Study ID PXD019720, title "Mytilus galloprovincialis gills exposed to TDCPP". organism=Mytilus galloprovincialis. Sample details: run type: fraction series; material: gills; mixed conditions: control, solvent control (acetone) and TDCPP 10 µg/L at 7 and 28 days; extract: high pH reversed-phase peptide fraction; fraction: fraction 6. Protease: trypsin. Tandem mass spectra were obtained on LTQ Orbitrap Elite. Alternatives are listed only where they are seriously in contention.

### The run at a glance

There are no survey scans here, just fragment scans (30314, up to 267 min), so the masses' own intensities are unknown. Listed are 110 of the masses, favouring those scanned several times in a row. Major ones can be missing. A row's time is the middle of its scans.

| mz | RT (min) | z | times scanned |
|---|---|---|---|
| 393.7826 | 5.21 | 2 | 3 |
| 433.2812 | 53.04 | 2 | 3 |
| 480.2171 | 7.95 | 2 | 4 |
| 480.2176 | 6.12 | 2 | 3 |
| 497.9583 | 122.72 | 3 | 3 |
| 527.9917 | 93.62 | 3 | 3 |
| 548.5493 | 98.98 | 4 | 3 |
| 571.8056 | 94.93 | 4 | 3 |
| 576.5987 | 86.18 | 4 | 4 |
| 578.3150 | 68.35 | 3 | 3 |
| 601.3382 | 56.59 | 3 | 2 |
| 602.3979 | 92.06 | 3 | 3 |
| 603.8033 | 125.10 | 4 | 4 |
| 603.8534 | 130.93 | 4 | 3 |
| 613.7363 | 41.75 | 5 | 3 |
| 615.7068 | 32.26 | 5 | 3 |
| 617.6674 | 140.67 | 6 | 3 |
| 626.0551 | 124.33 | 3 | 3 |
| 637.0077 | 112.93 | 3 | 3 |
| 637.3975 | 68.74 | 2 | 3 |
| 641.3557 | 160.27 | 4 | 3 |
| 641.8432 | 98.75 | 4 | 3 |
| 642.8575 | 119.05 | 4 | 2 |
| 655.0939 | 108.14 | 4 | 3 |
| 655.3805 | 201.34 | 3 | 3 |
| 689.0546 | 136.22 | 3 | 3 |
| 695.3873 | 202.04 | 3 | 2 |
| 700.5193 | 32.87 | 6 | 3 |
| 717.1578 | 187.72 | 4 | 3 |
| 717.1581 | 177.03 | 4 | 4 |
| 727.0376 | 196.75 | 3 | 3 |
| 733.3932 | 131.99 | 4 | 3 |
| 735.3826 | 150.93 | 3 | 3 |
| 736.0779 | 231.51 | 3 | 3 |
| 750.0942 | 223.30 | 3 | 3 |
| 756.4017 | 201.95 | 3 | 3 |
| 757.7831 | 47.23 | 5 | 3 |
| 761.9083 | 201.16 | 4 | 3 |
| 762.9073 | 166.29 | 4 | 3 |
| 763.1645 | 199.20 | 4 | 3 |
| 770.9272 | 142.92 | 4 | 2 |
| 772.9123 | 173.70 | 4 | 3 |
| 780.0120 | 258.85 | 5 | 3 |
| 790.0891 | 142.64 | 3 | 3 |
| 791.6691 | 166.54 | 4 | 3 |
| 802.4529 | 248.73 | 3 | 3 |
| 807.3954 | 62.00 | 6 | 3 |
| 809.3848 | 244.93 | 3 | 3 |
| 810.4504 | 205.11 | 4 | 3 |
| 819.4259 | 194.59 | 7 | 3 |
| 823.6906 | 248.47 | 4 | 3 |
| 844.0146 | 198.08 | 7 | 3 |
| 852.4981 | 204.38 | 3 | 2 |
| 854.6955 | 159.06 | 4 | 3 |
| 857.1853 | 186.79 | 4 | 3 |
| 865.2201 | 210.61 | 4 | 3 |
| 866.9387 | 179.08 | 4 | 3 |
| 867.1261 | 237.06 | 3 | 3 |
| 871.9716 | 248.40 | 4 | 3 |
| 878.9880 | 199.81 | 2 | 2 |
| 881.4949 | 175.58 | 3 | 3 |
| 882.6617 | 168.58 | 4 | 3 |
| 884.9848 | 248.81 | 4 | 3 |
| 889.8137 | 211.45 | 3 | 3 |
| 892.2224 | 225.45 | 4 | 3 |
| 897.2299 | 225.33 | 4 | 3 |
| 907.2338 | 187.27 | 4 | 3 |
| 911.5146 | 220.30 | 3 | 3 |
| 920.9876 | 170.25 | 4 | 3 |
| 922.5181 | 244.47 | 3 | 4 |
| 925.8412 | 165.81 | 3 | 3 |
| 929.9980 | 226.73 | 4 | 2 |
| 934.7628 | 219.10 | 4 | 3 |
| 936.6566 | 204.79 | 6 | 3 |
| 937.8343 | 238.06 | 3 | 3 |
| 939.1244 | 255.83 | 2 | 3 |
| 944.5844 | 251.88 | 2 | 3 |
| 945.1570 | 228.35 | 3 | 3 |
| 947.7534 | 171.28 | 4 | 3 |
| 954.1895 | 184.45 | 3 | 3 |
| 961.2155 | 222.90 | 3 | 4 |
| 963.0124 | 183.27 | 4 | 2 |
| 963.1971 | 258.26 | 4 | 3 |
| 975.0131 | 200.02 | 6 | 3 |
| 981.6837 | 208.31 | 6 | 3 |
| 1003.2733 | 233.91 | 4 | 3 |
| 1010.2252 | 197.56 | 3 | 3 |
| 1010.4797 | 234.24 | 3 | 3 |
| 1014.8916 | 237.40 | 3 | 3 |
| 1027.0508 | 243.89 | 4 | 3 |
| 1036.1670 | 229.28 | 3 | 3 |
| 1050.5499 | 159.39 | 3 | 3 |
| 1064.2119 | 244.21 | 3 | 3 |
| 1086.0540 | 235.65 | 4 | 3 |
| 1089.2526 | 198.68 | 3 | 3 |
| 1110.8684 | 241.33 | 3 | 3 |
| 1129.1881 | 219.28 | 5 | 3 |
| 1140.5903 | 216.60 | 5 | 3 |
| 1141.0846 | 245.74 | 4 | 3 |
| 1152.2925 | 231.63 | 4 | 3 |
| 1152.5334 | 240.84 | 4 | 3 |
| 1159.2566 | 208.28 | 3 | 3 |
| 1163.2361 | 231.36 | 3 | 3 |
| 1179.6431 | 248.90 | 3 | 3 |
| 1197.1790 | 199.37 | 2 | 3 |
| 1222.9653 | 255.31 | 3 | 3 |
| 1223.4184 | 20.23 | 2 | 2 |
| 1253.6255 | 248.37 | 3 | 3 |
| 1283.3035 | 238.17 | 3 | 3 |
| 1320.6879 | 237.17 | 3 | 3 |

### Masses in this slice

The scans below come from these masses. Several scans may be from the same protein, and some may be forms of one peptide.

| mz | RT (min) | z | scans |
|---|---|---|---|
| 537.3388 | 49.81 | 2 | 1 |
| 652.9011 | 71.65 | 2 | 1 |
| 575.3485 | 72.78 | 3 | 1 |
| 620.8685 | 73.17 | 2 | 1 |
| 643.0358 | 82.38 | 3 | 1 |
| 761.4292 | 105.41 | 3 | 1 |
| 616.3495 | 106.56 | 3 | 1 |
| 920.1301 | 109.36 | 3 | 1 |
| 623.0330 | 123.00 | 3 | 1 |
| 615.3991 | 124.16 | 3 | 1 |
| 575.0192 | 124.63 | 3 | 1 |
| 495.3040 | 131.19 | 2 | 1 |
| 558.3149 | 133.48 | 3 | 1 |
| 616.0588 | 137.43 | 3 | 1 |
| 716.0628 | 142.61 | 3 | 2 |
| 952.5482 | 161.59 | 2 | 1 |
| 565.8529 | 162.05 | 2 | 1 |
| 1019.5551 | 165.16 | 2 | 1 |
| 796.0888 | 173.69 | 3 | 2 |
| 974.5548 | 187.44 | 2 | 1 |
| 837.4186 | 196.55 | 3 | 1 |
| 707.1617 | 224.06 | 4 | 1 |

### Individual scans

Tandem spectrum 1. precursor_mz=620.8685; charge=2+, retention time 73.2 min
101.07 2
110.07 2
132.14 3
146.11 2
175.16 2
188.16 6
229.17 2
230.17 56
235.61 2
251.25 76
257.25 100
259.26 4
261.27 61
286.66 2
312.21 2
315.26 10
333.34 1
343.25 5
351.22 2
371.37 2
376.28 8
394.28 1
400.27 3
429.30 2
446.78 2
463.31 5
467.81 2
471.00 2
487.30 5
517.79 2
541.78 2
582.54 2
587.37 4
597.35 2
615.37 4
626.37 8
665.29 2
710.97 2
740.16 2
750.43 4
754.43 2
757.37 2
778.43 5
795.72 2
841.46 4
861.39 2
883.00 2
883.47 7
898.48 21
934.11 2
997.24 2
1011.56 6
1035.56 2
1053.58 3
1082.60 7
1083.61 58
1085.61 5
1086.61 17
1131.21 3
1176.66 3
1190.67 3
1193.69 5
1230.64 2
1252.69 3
Suggested sequence: (+229.16)-IGSQYSK(+229.16) - strong, 90%
Source protein: Fibrillin 1 (MGAL_10B036187, A0A8B6GUZ8)
Fragment assignments: 101.07 [Imm-Q] | 230.17 [cleaved tag] | 315.26 [a1] | 343.25 [b1] | 376.28 [y1] | 400.27 [b2] | 463.31 [y2] | 487.30 [b3] | 587.37 [a4] | 597.35 [b4-H2O] | 615.37 [b4] | 626.37 [y3] | 750.43 [a5] | 754.43 [y4] | 778.43 [b5] | 841.46 [y5] | 898.48 [y6]

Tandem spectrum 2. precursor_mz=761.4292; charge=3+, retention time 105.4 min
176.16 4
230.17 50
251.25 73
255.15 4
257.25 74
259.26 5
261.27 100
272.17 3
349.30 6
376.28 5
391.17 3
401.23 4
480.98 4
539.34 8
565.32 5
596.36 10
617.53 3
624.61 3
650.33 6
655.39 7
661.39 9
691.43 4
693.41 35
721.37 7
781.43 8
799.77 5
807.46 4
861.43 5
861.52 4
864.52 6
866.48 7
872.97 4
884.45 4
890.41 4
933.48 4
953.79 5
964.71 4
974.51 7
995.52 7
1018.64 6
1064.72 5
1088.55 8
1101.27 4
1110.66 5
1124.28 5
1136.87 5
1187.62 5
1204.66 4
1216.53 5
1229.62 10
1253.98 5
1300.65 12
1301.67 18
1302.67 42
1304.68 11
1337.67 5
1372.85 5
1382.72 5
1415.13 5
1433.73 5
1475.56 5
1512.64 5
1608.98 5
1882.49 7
Suggested sequence: (+229.16)-GNFIK(+229.16)VEDNNPGYK(+229.16) - strong, 90%
Source protein: Hypoxanthine phosphoribosyltransferase (MGAL_10B042839, A0A8B6GN96)
Fragment assignments: 230.17 [cleaved tag] | 376.28 [y1] | 401.23 [b2] | 539.34 [y2] | 596.36 [y3] | 661.39 [b4] | 693.41 [y4] | 807.46 [y5] | 1018.64 [b5]

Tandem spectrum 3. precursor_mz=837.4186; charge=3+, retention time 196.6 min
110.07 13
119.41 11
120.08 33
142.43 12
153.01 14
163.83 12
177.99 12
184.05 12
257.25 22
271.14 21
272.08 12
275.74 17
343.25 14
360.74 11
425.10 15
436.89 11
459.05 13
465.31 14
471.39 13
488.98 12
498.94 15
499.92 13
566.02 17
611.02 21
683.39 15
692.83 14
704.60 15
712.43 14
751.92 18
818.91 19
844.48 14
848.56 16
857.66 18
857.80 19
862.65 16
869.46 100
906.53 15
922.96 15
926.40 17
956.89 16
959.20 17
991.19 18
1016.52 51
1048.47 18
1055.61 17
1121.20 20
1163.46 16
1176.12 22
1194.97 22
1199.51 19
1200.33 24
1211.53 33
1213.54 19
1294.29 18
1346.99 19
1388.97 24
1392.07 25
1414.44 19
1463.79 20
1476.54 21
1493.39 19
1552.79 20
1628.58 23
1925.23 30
Suggested sequence: (+229.16)-IPNEADFLAVYSTSSGYGSFR - strong, 90%
Source protein: Caspase-3 (MGAL_10B001658, A0A8B6H6P4)
Fragment assignments: 120.08 [Imm-F] | 343.25 [b1] | 683.39 [b4] | 869.46 [b6] | 1016.52 [b7] | 1048.47 [y10] | 1211.53 [y11]

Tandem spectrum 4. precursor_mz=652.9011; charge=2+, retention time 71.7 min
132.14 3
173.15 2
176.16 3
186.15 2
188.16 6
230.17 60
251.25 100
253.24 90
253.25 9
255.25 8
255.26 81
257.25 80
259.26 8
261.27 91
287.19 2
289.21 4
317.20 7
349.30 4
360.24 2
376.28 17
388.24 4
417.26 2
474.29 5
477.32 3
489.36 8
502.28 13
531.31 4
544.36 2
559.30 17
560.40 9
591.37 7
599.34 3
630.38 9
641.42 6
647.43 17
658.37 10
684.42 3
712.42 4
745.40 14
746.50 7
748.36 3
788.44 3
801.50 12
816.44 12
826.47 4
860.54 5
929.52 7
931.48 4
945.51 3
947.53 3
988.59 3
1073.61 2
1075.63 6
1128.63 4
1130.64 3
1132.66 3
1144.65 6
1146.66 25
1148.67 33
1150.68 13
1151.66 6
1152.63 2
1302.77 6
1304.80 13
Suggested sequence: (+229.16)-SQNVSALK(+229.16) - very strong, 99%
Source protein: Dynein regulatory complex subunit 4 (MGAL_10B047056, A0A8B6FMQ5)
Fragment assignments: 230.17 [cleaved tag] | 289.21 [a1] | 317.20 [b1] | 376.28 [y1] | 417.26 [a2] | 489.36 [y2] | 531.31 [a3] | 559.30 [b3] | 560.40 [y3] | 630.38 [a4] | 647.43 [y4] | 658.37 [b4] | 745.40 [b5] | 746.50 [y5] | 788.44 [a6] | 816.44 [b6] | 860.54 [y6] | 929.52 [b7] | 988.59 [y7] | 1304.80 [prec]
Probable second peptide in the scan: (+229.16)-GTNPLNTK(+229.16)/2 at m/z 651.89, with 388.24 [b2] | 477.32 [y2] | 502.28 [b3] | 591.37 [y3] | 599.34 [b4] | 712.42 [b5] | 801.50 [y5] | 826.47 [b6]

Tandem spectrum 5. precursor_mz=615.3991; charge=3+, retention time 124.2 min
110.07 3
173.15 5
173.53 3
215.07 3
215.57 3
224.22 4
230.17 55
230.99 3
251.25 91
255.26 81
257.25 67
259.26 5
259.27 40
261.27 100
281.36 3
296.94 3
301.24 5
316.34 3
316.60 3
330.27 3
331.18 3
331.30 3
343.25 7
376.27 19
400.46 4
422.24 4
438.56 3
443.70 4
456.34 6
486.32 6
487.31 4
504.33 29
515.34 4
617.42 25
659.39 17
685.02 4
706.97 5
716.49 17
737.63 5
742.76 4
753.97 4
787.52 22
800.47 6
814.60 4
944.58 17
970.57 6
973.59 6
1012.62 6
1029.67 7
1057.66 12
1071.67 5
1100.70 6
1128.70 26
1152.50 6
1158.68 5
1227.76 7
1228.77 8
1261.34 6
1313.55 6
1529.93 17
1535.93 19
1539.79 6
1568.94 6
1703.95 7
Suggested sequence: (+229.16)-VK(+229.16)EELAVLQK(+229.16) - very strong, 99%
Source protein: Dynein regulatory complex subunit 4 (MGAL_10B047056, A0A8B6FMQ5)
Fragment assignments: 230.17 [cleaved tag] | 301.24 [a1] | 376.27 [y1] | 486.32 [y2-H2O] | 487.31 [y2-NH3] | 504.33 [y2] | 617.42 [y3] | 716.49 [y4] | 787.52 [y5] | 944.58 [b4] | 1012.62 [y7-NH3] | 1029.67 [a5] | 1057.66 [b5] | 1100.70 [a6] | 1128.70 [b6] | 1158.68 [y8] | 1227.76 [b7] | 1228.77 [b7 13C]

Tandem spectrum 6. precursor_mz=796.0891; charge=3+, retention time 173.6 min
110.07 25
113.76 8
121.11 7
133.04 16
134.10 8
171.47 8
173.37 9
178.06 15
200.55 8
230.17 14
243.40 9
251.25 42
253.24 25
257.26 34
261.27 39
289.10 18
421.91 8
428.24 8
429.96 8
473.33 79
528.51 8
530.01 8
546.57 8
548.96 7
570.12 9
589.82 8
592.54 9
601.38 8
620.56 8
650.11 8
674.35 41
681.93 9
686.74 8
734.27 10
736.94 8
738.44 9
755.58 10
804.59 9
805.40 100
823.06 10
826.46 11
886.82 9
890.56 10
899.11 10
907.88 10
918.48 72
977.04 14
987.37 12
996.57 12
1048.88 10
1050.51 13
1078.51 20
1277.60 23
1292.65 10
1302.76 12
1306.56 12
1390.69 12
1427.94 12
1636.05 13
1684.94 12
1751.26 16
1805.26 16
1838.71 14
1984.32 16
Suggested sequence: (+229.16)-TIDDMIC(+57.02)QAIVASHEPK(+229.16) - very strong, 99%
Source protein: H15 domain-containing protein (MGAL_10B093804, A0A8B6DHD7)
Fragment assignments: 110.07 [Imm-H] | 133.04 [Imm-C(cam)] | 230.17 [cleaved tag] | 473.33 [y2] | 674.35 [b4] | 805.40 [b5] | 826.46 [y5] | 918.48 [b6] | 996.57 [y7] | 1050.51 [a7] | 1078.51 [b7] | 1277.60 [b9] | 1390.69 [b10]

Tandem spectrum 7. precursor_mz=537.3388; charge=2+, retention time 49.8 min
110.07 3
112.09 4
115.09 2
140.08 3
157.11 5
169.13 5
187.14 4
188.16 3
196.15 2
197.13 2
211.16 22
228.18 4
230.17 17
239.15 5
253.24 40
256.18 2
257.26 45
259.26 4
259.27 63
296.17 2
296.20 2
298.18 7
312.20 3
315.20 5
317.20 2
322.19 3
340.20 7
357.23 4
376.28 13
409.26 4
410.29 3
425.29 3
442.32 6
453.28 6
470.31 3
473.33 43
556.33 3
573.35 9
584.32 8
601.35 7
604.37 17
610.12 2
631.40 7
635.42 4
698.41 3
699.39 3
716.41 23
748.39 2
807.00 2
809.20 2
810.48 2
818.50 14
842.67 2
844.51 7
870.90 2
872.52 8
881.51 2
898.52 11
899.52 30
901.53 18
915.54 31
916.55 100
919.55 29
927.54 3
Suggested sequence: RVTIMPK(+229.16) - strong, 95%
Source protein: Histone H2A (MGAL_10B000810, A0A8B6F4A1)
Fragment assignments: 112.09 [Imm-R-NH3] | 228.18 [a2] | 230.17 [cleaved tag] | 239.15 [b2-NH3] | 256.18 [b2] | 340.20 [b3-NH3] | 357.23 [b3] | 376.28 [y1] | 442.32 [a4] | 453.28 [b4-NH3] | 470.31 [b4] | 473.33 [y2] | 573.35 [a5] | 584.32 [b5-NH3] | 601.35 [b5] | 604.37 [y3] | 698.41 [b6] | 818.50 [y5]

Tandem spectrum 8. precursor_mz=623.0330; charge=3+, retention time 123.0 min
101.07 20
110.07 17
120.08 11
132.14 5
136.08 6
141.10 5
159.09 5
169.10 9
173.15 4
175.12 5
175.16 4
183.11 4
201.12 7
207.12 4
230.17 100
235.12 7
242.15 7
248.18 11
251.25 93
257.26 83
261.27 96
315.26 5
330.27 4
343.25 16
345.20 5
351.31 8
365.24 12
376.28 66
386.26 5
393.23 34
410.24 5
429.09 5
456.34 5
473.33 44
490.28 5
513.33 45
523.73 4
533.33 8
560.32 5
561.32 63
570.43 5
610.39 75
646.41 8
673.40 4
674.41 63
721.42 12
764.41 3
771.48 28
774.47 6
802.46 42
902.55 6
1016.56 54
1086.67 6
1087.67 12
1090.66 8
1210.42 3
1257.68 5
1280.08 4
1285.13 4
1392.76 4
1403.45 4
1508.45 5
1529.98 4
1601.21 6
Suggested sequence: (+229.16)-YPALQVDLQPHK(+229.16) - very strong, 99%
Source protein: H15 domain-containing protein (MGAL_10B093804, A0A8B6DHD7)
Fragment assignments: 101.07 [Imm-Q] | 110.07 [Imm-H] | 136.08 [Imm-Y] | 141.10 [int PA-CO] | 169.10 [int PA] | 207.12 [int PH-CO] | 230.17 [cleaved tag] | 235.12 [int PH] | 242.15 [int LQ] | 365.24 [a1] | 376.28 [y1] | 393.23 [b1] | 410.24 [int PALQ] | 490.28 [b2] | 513.33 [y2] | 533.33 [a3] | 561.32 [b3] | 610.39 [y3] | 646.41 [a4] | 674.41 [b4] | 721.42 [y4-NH3] | 774.47 [a5] | 802.46 [b5] | 1016.56 [b7]

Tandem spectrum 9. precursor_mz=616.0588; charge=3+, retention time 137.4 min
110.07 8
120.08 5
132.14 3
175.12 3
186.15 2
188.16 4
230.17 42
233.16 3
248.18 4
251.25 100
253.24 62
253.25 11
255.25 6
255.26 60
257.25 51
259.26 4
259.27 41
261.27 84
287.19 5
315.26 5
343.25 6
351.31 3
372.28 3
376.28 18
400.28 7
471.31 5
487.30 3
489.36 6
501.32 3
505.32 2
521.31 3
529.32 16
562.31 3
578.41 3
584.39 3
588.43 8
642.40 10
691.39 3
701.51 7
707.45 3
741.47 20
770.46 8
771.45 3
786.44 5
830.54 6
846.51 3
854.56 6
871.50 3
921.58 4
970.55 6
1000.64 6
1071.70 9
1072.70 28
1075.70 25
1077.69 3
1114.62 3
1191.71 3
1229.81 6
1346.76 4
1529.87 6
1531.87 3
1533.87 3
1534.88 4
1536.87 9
Suggested sequence: (+229.16)-LGALADTLEK(+229.16)K(+229.16) - strong, 85%
Source protein: Dynein regulatory complex subunit 4 (MGAL_10B047056, A0A8B6FMQ5)
Fragment assignments: 230.17 [cleaved tag] | 315.26 [a1] | 343.25 [b1] | 372.28 [a2] | 376.28 [y1] | 400.28 [b2] | 471.31 [b3] | 584.39 [b4] | 770.46 [b6] | 871.50 [b7]
Probable second peptide in the scan: (+229.16)-GIEIVLK(+229.16)/2 at m/z 615.42, with 489.36 [y2] | 529.32 [b3] | 588.43 [y3] | 642.40 [b4] | 701.51 [y4] | 741.47 [b5] | 854.56 [b6]

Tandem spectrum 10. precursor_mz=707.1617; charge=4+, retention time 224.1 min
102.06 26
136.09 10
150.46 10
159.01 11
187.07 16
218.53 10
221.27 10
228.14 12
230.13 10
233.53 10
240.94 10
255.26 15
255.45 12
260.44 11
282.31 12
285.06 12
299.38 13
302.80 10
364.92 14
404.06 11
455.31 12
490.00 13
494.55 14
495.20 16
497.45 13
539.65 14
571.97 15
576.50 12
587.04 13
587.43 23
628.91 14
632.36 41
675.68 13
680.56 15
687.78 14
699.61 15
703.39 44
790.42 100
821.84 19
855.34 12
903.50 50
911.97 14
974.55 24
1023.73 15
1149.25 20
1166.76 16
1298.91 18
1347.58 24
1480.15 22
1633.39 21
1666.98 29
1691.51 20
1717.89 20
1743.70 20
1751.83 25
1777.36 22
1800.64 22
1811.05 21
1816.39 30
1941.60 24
Suggested sequence: (+229.16)-K(+229.16)PLLIIAEDVDGEALSAMVLNR - strong, 90%
Source protein: Chaperonin GroEL (MGAL_10B065034, A0A8B6GSX9)
Fragment assignments: 102.06 [Imm-E] | 587.43 [b1] | 632.36 [y5] | 703.39 [y6] | 790.42 [y7] | 903.50 [y8] | 974.55 [y9] | 1023.73 [b5]

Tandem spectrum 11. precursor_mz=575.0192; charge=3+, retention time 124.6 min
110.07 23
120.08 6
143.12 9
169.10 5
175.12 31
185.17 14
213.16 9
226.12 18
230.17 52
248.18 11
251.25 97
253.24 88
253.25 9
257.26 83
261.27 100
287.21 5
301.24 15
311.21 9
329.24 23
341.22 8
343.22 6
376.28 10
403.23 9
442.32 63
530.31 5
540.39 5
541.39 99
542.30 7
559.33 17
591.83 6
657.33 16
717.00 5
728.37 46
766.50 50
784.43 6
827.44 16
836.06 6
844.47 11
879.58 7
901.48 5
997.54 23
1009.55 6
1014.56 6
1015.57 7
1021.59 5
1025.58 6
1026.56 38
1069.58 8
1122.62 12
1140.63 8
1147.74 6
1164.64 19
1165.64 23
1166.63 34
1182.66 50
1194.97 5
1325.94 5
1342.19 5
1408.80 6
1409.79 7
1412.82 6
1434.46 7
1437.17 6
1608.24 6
Suggested sequence: (+229.16)-VLVPAGLVADRVER - very strong, 99%
Source protein: Hypoxanthine phosphoribosyltransferase (MGAL_10B042839, A0A8B6GN96)
Fragment assignments: 169.10 [int PA] | 175.12 [y1] | 185.17 [int LV-CO] | 213.16 [int LV] | 226.12 [int PAG] | 230.17 [cleaved tag] | 301.24 [a1] | 329.24 [b1] | 341.22 [int AGLV] | 403.23 [y3] | 442.32 [b2] | 541.39 [b3] | 542.30 [y4-NH3] | 559.33 [y4] | 591.83 [y11 2+] | 657.33 [y5-NH3] | 728.37 [y6-NH3] | 766.50 [b6] | 827.44 [y7-NH3] | 844.47 [y7] | 879.58 [b7] | 997.54 [y9-NH3] | 1014.56 [y9] | 1164.64 [y11-H2O] | 1165.64 [y11-NH3] | 1182.66 [y11]

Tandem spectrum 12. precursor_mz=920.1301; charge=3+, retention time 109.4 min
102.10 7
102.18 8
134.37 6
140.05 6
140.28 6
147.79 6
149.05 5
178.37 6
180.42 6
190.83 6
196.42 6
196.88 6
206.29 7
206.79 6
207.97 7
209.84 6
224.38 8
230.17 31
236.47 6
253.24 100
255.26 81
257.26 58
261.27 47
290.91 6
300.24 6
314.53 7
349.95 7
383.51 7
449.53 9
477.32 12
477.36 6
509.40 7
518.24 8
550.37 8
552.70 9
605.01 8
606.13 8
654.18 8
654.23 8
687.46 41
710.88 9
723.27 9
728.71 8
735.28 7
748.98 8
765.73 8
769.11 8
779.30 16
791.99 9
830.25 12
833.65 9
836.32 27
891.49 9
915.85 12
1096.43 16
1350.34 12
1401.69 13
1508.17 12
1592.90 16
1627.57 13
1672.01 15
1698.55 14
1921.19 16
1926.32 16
Suggested sequence: (+229.16)-C(+57.02)DGGC(+57.02)GPYANLC(+57.02)C(+57.02)K(+229.16)PITK(+229.16) - strong, 90%
Source protein: Fibrillin 1 (MGAL_10B036187, A0A8B6GUZ8)
Fragment assignments: 230.17 [cleaved tag] | 477.32 [y2] | 687.46 [y4] | 779.30 [b5] | 836.32 [b6] | 1096.43 [b8]

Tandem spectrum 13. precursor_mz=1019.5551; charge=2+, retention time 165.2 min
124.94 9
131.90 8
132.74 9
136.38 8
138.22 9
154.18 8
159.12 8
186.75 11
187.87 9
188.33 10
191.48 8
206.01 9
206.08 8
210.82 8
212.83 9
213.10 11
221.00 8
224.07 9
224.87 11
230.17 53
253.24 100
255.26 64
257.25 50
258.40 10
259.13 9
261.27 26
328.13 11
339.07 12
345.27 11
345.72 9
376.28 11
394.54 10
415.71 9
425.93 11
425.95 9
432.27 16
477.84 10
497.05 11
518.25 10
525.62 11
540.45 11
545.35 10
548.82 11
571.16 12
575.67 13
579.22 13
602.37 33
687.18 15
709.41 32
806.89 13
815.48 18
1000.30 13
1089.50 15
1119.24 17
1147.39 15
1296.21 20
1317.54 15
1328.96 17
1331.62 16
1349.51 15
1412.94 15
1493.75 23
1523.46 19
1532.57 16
Suggested sequence: (+229.16)-TTIGVNVNWDGFEK(+229.16) - strong, 90%
Source protein: Fibrillin 1 (MGAL_10B036187, A0A8B6GUZ8)
Fragment assignments: 230.17 [cleaved tag] | 376.28 [y1] | 432.27 [b2] | 545.35 [b3] | 602.37 [b4] | 709.41 [y4] | 815.48 [b6] | 1493.75 [y11]

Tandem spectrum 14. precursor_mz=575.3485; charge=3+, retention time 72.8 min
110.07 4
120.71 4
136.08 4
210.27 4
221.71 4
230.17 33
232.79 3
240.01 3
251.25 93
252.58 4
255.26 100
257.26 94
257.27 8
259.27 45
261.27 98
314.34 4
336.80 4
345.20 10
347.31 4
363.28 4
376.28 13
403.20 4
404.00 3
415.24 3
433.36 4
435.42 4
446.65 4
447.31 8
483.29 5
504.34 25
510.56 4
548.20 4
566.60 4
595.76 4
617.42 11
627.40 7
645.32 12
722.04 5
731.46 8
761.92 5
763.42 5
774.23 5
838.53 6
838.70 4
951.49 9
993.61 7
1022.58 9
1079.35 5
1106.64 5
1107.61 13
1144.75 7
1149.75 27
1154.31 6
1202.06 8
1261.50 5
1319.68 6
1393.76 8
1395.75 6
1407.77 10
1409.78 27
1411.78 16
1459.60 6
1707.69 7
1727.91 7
Suggested sequence: (+229.16)-DK(+229.16)YQNIGAK(+229.16) - strong, 90%
Source protein: Chaperonin GroEL (MGAL_10B065034, A0A8B6GSX9)
Fragment assignments: 136.08 [Imm-Y] | 230.17 [cleaved tag] | 345.20 [b1] | 376.28 [y1] | 447.31 [y2] | 504.34 [y3] | 617.42 [y4] | 731.46 [y5] | 1022.58 [y7] | 1107.61 [b5]

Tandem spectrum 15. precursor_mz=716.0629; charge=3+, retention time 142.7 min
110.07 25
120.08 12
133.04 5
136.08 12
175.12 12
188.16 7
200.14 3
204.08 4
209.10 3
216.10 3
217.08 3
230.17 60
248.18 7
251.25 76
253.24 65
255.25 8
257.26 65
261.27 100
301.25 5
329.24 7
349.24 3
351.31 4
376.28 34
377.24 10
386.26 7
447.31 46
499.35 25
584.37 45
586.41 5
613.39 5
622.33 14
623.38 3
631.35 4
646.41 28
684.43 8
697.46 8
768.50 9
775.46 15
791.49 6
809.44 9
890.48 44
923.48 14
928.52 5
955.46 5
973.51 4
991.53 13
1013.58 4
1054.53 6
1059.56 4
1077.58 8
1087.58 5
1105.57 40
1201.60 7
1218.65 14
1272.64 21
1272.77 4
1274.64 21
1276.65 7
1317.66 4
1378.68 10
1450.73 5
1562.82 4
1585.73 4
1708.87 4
Suggested sequence: (+229.16)-VGLFEDTNLC(+57.02)AIHAK(+229.16) - very strong, 99%
Source protein: Histone H2A (MGAL_10B000810, A0A8B6F4A1)
Fragment assignments: 110.07 [Imm-H] | 120.08 [Imm-F] | 133.04 [Imm-C(cam)] | 230.17 [cleaved tag] | 301.25 [a1] | 329.24 [b1] | 376.28 [y1] | 386.26 [b2] | 447.31 [y2] | 499.35 [b3] | 584.37 [y3] | 646.41 [b4] | 697.46 [y4] | 768.50 [y5] | 775.46 [b5] | 890.48 [b6] | 928.52 [y6] | 973.51 [b7-H2O] | 991.53 [b7] | 1077.58 [a8] | 1105.57 [b8] | 1218.65 [b9] | 1378.68 [b10] | 1562.82 [b12]

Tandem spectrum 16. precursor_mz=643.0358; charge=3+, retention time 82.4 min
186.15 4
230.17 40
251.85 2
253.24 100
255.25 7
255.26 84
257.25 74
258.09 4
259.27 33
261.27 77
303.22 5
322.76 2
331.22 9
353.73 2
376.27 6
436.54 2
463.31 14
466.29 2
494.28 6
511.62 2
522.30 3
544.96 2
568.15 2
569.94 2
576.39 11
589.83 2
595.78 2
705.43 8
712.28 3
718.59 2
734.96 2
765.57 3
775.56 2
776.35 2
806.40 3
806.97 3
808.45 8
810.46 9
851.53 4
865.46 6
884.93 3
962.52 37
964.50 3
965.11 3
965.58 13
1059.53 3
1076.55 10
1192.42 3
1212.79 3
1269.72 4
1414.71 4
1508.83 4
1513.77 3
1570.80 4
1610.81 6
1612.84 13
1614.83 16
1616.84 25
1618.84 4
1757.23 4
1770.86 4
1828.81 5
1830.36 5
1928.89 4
Suggested sequence: (+229.16)-TYK(+229.16)NPC(+57.02)ELSK(+229.16) - very strong, 99%
Source protein: Fibrillin 1 (MGAL_10B036187, A0A8B6GUZ8)
Fragment assignments: 230.17 [cleaved tag] | 303.22 [a1] | 331.22 [b1] | 376.27 [y1] | 463.31 [y2] | 466.29 [a2] | 494.28 [b2] | 576.39 [y3] | 705.43 [y4] | 851.53 [b3] | 865.46 [y5] | 962.52 [y6] | 965.58 [b4] | 1059.53 [y7-NH3] | 1076.55 [y7]

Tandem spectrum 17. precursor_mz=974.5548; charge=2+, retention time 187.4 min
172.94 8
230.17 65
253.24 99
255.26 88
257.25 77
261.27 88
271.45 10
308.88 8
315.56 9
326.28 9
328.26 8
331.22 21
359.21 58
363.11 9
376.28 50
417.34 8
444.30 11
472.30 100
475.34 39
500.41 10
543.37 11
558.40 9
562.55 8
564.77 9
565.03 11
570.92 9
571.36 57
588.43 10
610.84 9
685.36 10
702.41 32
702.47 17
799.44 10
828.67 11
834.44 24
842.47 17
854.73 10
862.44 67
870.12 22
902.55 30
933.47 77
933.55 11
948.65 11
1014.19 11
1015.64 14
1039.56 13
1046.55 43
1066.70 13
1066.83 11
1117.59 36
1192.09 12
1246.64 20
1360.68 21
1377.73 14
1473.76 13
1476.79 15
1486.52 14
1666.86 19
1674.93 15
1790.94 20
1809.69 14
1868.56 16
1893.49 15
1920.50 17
Suggested sequence: (+229.16)-ELVMC(+57.02)AIAENIVK(+229.16) - very strong, 99%
Source protein: Fibrillin 1 (MGAL_10B036187, A0A8B6GUZ8)
Fragment assignments: 230.17 [cleaved tag] | 331.22 [a1] | 359.21 [b1] | 363.11 [int MC(+57.02)A] | 376.28 [y1] | 444.30 [a2] | 472.30 [b2] | 475.34 [y2] | 543.37 [a3] | 571.36 [b3] | 588.43 [y3] | 702.41 [b4] | 702.47 [y4] | 834.44 [a5] | 862.44 [b5] | 902.55 [y6] | 933.47 [b6] | 1015.64 [y7] | 1046.55 [b7] | 1117.59 [b8] | 1246.64 [b9] | 1360.68 [b10] | 1377.73 [y10] | 1473.76 [b11]

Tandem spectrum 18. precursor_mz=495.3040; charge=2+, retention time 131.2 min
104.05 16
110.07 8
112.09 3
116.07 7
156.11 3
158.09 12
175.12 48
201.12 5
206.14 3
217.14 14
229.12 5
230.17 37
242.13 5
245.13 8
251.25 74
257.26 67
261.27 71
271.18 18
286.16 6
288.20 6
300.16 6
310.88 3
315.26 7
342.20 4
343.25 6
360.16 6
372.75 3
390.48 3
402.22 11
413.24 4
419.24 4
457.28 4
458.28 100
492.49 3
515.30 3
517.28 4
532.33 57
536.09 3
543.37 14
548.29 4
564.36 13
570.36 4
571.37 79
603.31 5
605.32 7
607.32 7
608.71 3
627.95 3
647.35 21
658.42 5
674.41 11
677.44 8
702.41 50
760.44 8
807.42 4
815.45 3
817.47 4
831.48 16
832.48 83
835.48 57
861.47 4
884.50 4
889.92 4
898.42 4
Suggested sequence: no peptide assigned

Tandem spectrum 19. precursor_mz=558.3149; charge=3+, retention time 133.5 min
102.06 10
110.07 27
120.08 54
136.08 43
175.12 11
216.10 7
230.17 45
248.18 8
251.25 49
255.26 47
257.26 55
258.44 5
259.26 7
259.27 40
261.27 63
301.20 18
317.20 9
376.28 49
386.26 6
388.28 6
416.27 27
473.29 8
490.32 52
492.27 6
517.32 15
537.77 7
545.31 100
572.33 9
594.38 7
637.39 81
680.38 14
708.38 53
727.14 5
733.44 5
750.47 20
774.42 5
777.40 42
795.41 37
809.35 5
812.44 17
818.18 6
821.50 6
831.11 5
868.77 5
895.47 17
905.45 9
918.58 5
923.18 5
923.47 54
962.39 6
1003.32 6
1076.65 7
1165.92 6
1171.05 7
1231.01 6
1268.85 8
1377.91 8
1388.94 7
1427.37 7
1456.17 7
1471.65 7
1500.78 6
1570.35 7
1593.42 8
Suggested sequence: (+229.16)-SVEYSQIFNK(+229.16) - very strong, 99%
Source protein: AP-1 complex subunit gamma (MGAL_10B047065, A0A8B6BJ79)
Fragment assignments: 102.06 [Imm-E] | 120.08 [Imm-F] | 136.08 [Imm-Y] | 216.10 [int SQ] | 230.17 [cleaved tag] | 317.20 [b1] | 376.28 [y1] | 388.28 [a2] | 416.27 [b2] | 473.29 [y2-NH3] | 490.32 [y2] | 517.32 [a3] | 545.31 [b3] | 637.39 [y3] | 680.38 [a4] | 708.38 [b4] | 733.44 [y4-NH3] | 750.47 [y4] | 777.40 [b5-H2O] | 795.41 [b5] | 895.47 [a6] | 905.45 [b6-H2O] | 923.47 [b6]

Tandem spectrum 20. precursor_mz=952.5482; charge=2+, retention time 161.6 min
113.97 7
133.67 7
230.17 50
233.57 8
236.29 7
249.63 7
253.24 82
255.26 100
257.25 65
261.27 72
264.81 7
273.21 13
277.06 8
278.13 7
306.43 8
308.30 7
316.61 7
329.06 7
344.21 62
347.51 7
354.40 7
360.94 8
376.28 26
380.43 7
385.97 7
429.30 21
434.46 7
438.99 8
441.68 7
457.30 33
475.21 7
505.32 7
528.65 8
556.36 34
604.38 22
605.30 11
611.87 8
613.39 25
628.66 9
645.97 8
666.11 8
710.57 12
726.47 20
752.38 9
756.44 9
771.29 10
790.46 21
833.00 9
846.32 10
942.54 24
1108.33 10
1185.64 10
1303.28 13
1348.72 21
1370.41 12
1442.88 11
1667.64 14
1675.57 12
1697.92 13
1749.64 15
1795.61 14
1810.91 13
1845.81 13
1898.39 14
Suggested sequence: (+229.16)-NIVGLTDATWVEK(+229.16) - very strong, 99%
Source protein: Fibrillin 1 (MGAL_10B036187, A0A8B6GUZ8)
Fragment assignments: 230.17 [cleaved tag] | 344.21 [b1] | 376.28 [y1] | 429.30 [a2] | 457.30 [b2] | 505.32 [y2] | 556.36 [b3] | 604.38 [y3] | 613.39 [b4] | 726.47 [b5] | 790.46 [y4] | 942.54 [b7] | 1348.72 [y10]

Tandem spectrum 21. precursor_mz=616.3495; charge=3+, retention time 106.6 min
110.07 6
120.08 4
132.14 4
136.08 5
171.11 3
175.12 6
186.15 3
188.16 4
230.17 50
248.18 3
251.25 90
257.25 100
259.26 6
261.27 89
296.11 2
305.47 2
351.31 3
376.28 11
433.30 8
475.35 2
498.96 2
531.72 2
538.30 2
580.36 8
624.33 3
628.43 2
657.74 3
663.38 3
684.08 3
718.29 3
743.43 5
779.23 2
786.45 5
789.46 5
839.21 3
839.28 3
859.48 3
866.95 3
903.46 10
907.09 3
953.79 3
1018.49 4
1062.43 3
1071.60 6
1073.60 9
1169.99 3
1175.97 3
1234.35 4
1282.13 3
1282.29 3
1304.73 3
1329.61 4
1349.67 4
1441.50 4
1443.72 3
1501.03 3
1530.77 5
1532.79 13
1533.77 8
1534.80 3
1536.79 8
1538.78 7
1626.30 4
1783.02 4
Suggested sequence: (+229.16)-LK(+229.16)EDC(+57.02)YFGK(+229.16) - strong, 90%
Source protein: Voltage-dependent calcium channel alpha-2/delta-4 (MGAL_10B051498, A0A8B6ET32)
Fragment assignments: 120.08 [Imm-F] | 136.08 [Imm-Y] | 230.17 [cleaved tag] | 376.28 [y1] | 433.30 [y2] | 580.36 [y3] | 743.43 [y4] | 903.46 [y5] | 1018.49 [y6]

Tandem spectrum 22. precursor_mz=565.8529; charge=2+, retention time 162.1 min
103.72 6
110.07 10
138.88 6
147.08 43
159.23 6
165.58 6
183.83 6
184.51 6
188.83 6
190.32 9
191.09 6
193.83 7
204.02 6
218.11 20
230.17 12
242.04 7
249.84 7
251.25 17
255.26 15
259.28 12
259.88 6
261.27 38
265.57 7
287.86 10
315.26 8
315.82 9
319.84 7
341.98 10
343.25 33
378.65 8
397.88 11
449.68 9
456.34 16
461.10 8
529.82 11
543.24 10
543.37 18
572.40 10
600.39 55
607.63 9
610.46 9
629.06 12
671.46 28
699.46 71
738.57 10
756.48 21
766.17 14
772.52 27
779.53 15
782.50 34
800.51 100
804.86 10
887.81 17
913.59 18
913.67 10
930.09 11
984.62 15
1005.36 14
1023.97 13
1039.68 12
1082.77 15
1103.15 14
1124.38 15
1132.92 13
Suggested sequence: (+229.16)-LLSGVTIAQ - very strong, 99%
Source protein: Histone H2A (MGAL_10B000810, A0A8B6F4A1)
Fragment assignments: 147.08 [y1] | 218.11 [y2] | 230.17 [cleaved tag] | 315.26 [a1] | 343.25 [b1] | 456.34 [b2] | 543.37 [b3] | 572.40 [a4] | 600.39 [b4] | 671.46 [a5] | 699.46 [b5] | 772.52 [a6] | 782.50 [b6-H2O] | 800.51 [b6] | 913.59 [b7] | 984.62 [b8]

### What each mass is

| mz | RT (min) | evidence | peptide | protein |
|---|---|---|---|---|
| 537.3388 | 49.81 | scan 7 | RVTIMPK(+229.16) | Histone H2A (A0A8B6F4A1) |
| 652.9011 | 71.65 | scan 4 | (+229.16)-SQNVSALK(+229.16) | Dynein regulatory complex subunit 4 (A0A8B6FMQ5) |
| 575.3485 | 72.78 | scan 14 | (+229.16)-DK(+229.16)YQNIGAK(+229.16) | Chaperonin GroEL (A0A8B6GSX9) |
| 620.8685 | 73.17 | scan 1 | (+229.16)-IGSQYSK(+229.16) | Fibrillin 1 (A0A8B6GUZ8) |
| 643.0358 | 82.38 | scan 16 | (+229.16)-TYK(+229.16)NPC(+57.02)ELSK(+229.16) | Fibrillin 1 (A0A8B6GUZ8) |
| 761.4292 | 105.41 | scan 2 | (+229.16)-GNFIK(+229.16)VEDNNPGYK(+229.16) | Hypoxanthine phosphoribosyltransferase (A0A8B6GN96) |
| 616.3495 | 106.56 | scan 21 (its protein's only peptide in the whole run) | (+229.16)-LK(+229.16)EDC(+57.02)YFGK(+229.16) | Voltage-dependent calcium channel alpha-2/delta-4 (A0A8B6ET32) (rests on one peptide) |
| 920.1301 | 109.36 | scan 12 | (+229.16)-C(+57.02)DGGC(+57.02)GPYANLC(+57.02)C(+57.02)K(+229.16)PITK(+229.16) | Fibrillin 1 (A0A8B6GUZ8) |
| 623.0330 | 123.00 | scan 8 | (+229.16)-YPALQVDLQPHK(+229.16) | H15 domain-containing protein (A0A8B6DHD7) |
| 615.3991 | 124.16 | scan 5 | (+229.16)-VK(+229.16)EELAVLQK(+229.16) | Dynein regulatory complex subunit 4 (A0A8B6FMQ5) |
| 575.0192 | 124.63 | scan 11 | (+229.16)-VLVPAGLVADRVER | Hypoxanthine phosphoribosyltransferase (A0A8B6GN96) |
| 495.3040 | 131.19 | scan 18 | unlabelled | - |
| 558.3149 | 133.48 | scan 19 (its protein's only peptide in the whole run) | (+229.16)-SVEYSQIFNK(+229.16) | AP-1 complex subunit gamma (A0A8B6BJ79) (rests on one peptide) |
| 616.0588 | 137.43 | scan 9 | (+229.16)-LGALADTLEK(+229.16)K(+229.16) | Dynein regulatory complex subunit 4 (A0A8B6FMQ5) |
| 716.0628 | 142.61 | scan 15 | (+229.16)-VGLFEDTNLC(+57.02)AIHAK(+229.16) | Histone H2A (A0A8B6F4A1) |
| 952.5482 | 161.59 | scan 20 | (+229.16)-NIVGLTDATWVEK(+229.16) | Fibrillin 1 (A0A8B6GUZ8) |
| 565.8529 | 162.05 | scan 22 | (+229.16)-LLSGVTIAQ | Histone H2A (A0A8B6F4A1) |
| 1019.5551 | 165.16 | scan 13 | (+229.16)-TTIGVNVNWDGFEK(+229.16) | Fibrillin 1 (A0A8B6GUZ8) |
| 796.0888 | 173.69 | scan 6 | (+229.16)-TIDDMIC(+57.02)QAIVASHEPK(+229.16) | H15 domain-containing protein (A0A8B6DHD7) |
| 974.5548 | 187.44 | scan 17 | (+229.16)-ELVMC(+57.02)AIAENIVK(+229.16) | Fibrillin 1 (A0A8B6GUZ8) |
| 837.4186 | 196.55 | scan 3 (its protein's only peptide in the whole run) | (+229.16)-IPNEADFLAVYSTSSGYGSFR | Caspase-3 (A0A8B6H6P4) (rests on one peptide) |
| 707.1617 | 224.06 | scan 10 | (+229.16)-K(+229.16)PLLIIAEDVDGEALSAMVLNR | Chaperonin GroEL (A0A8B6GSX9) |

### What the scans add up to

- Scans 1, 12, 13, 16, 17 and 20: 6 peptides of Fibrillin 1 (MGAL_10B036187, A0A8B6GUZ8). These scans cover residues 547-559, 606-619, 750-762, 1254-1270 and 1320-1337 of its 1369 residues.
- Scans 2 and 11: 2 peptides of Hypoxanthine phosphoribosyltransferase (MGAL_10B042839, A0A8B6GN96). These scans cover residues 48-61 and 78-91 of its 263 residues.
- Scans 4, 5 and 9: 3 peptides of Dynein regulatory complex subunit 4 (MGAL_10B047056, A0A8B6FMQ5). These scans cover residues 409-416, 577-586 and 662-672 of its 769 residues.
- Scans 6 and 8: 2 peptides of H15 domain-containing protein (MGAL_10B093804, A0A8B6DHD7). These scans cover residues 195-206 and 417-433 of its 534 residues.
- Scans 7, 15 and 22: 3 peptides of Histone H2A (MGAL_10B000810, A0A8B6F4A1). These scans cover residues 89-97 and 228-249 of its 262 residues.
- Scans 10 and 14: 2 peptides of Chaperonin GroEL (MGAL_10B065034, A0A8B6GSX9). These scans cover residues 86-94 and 267-288 of its 541 residues.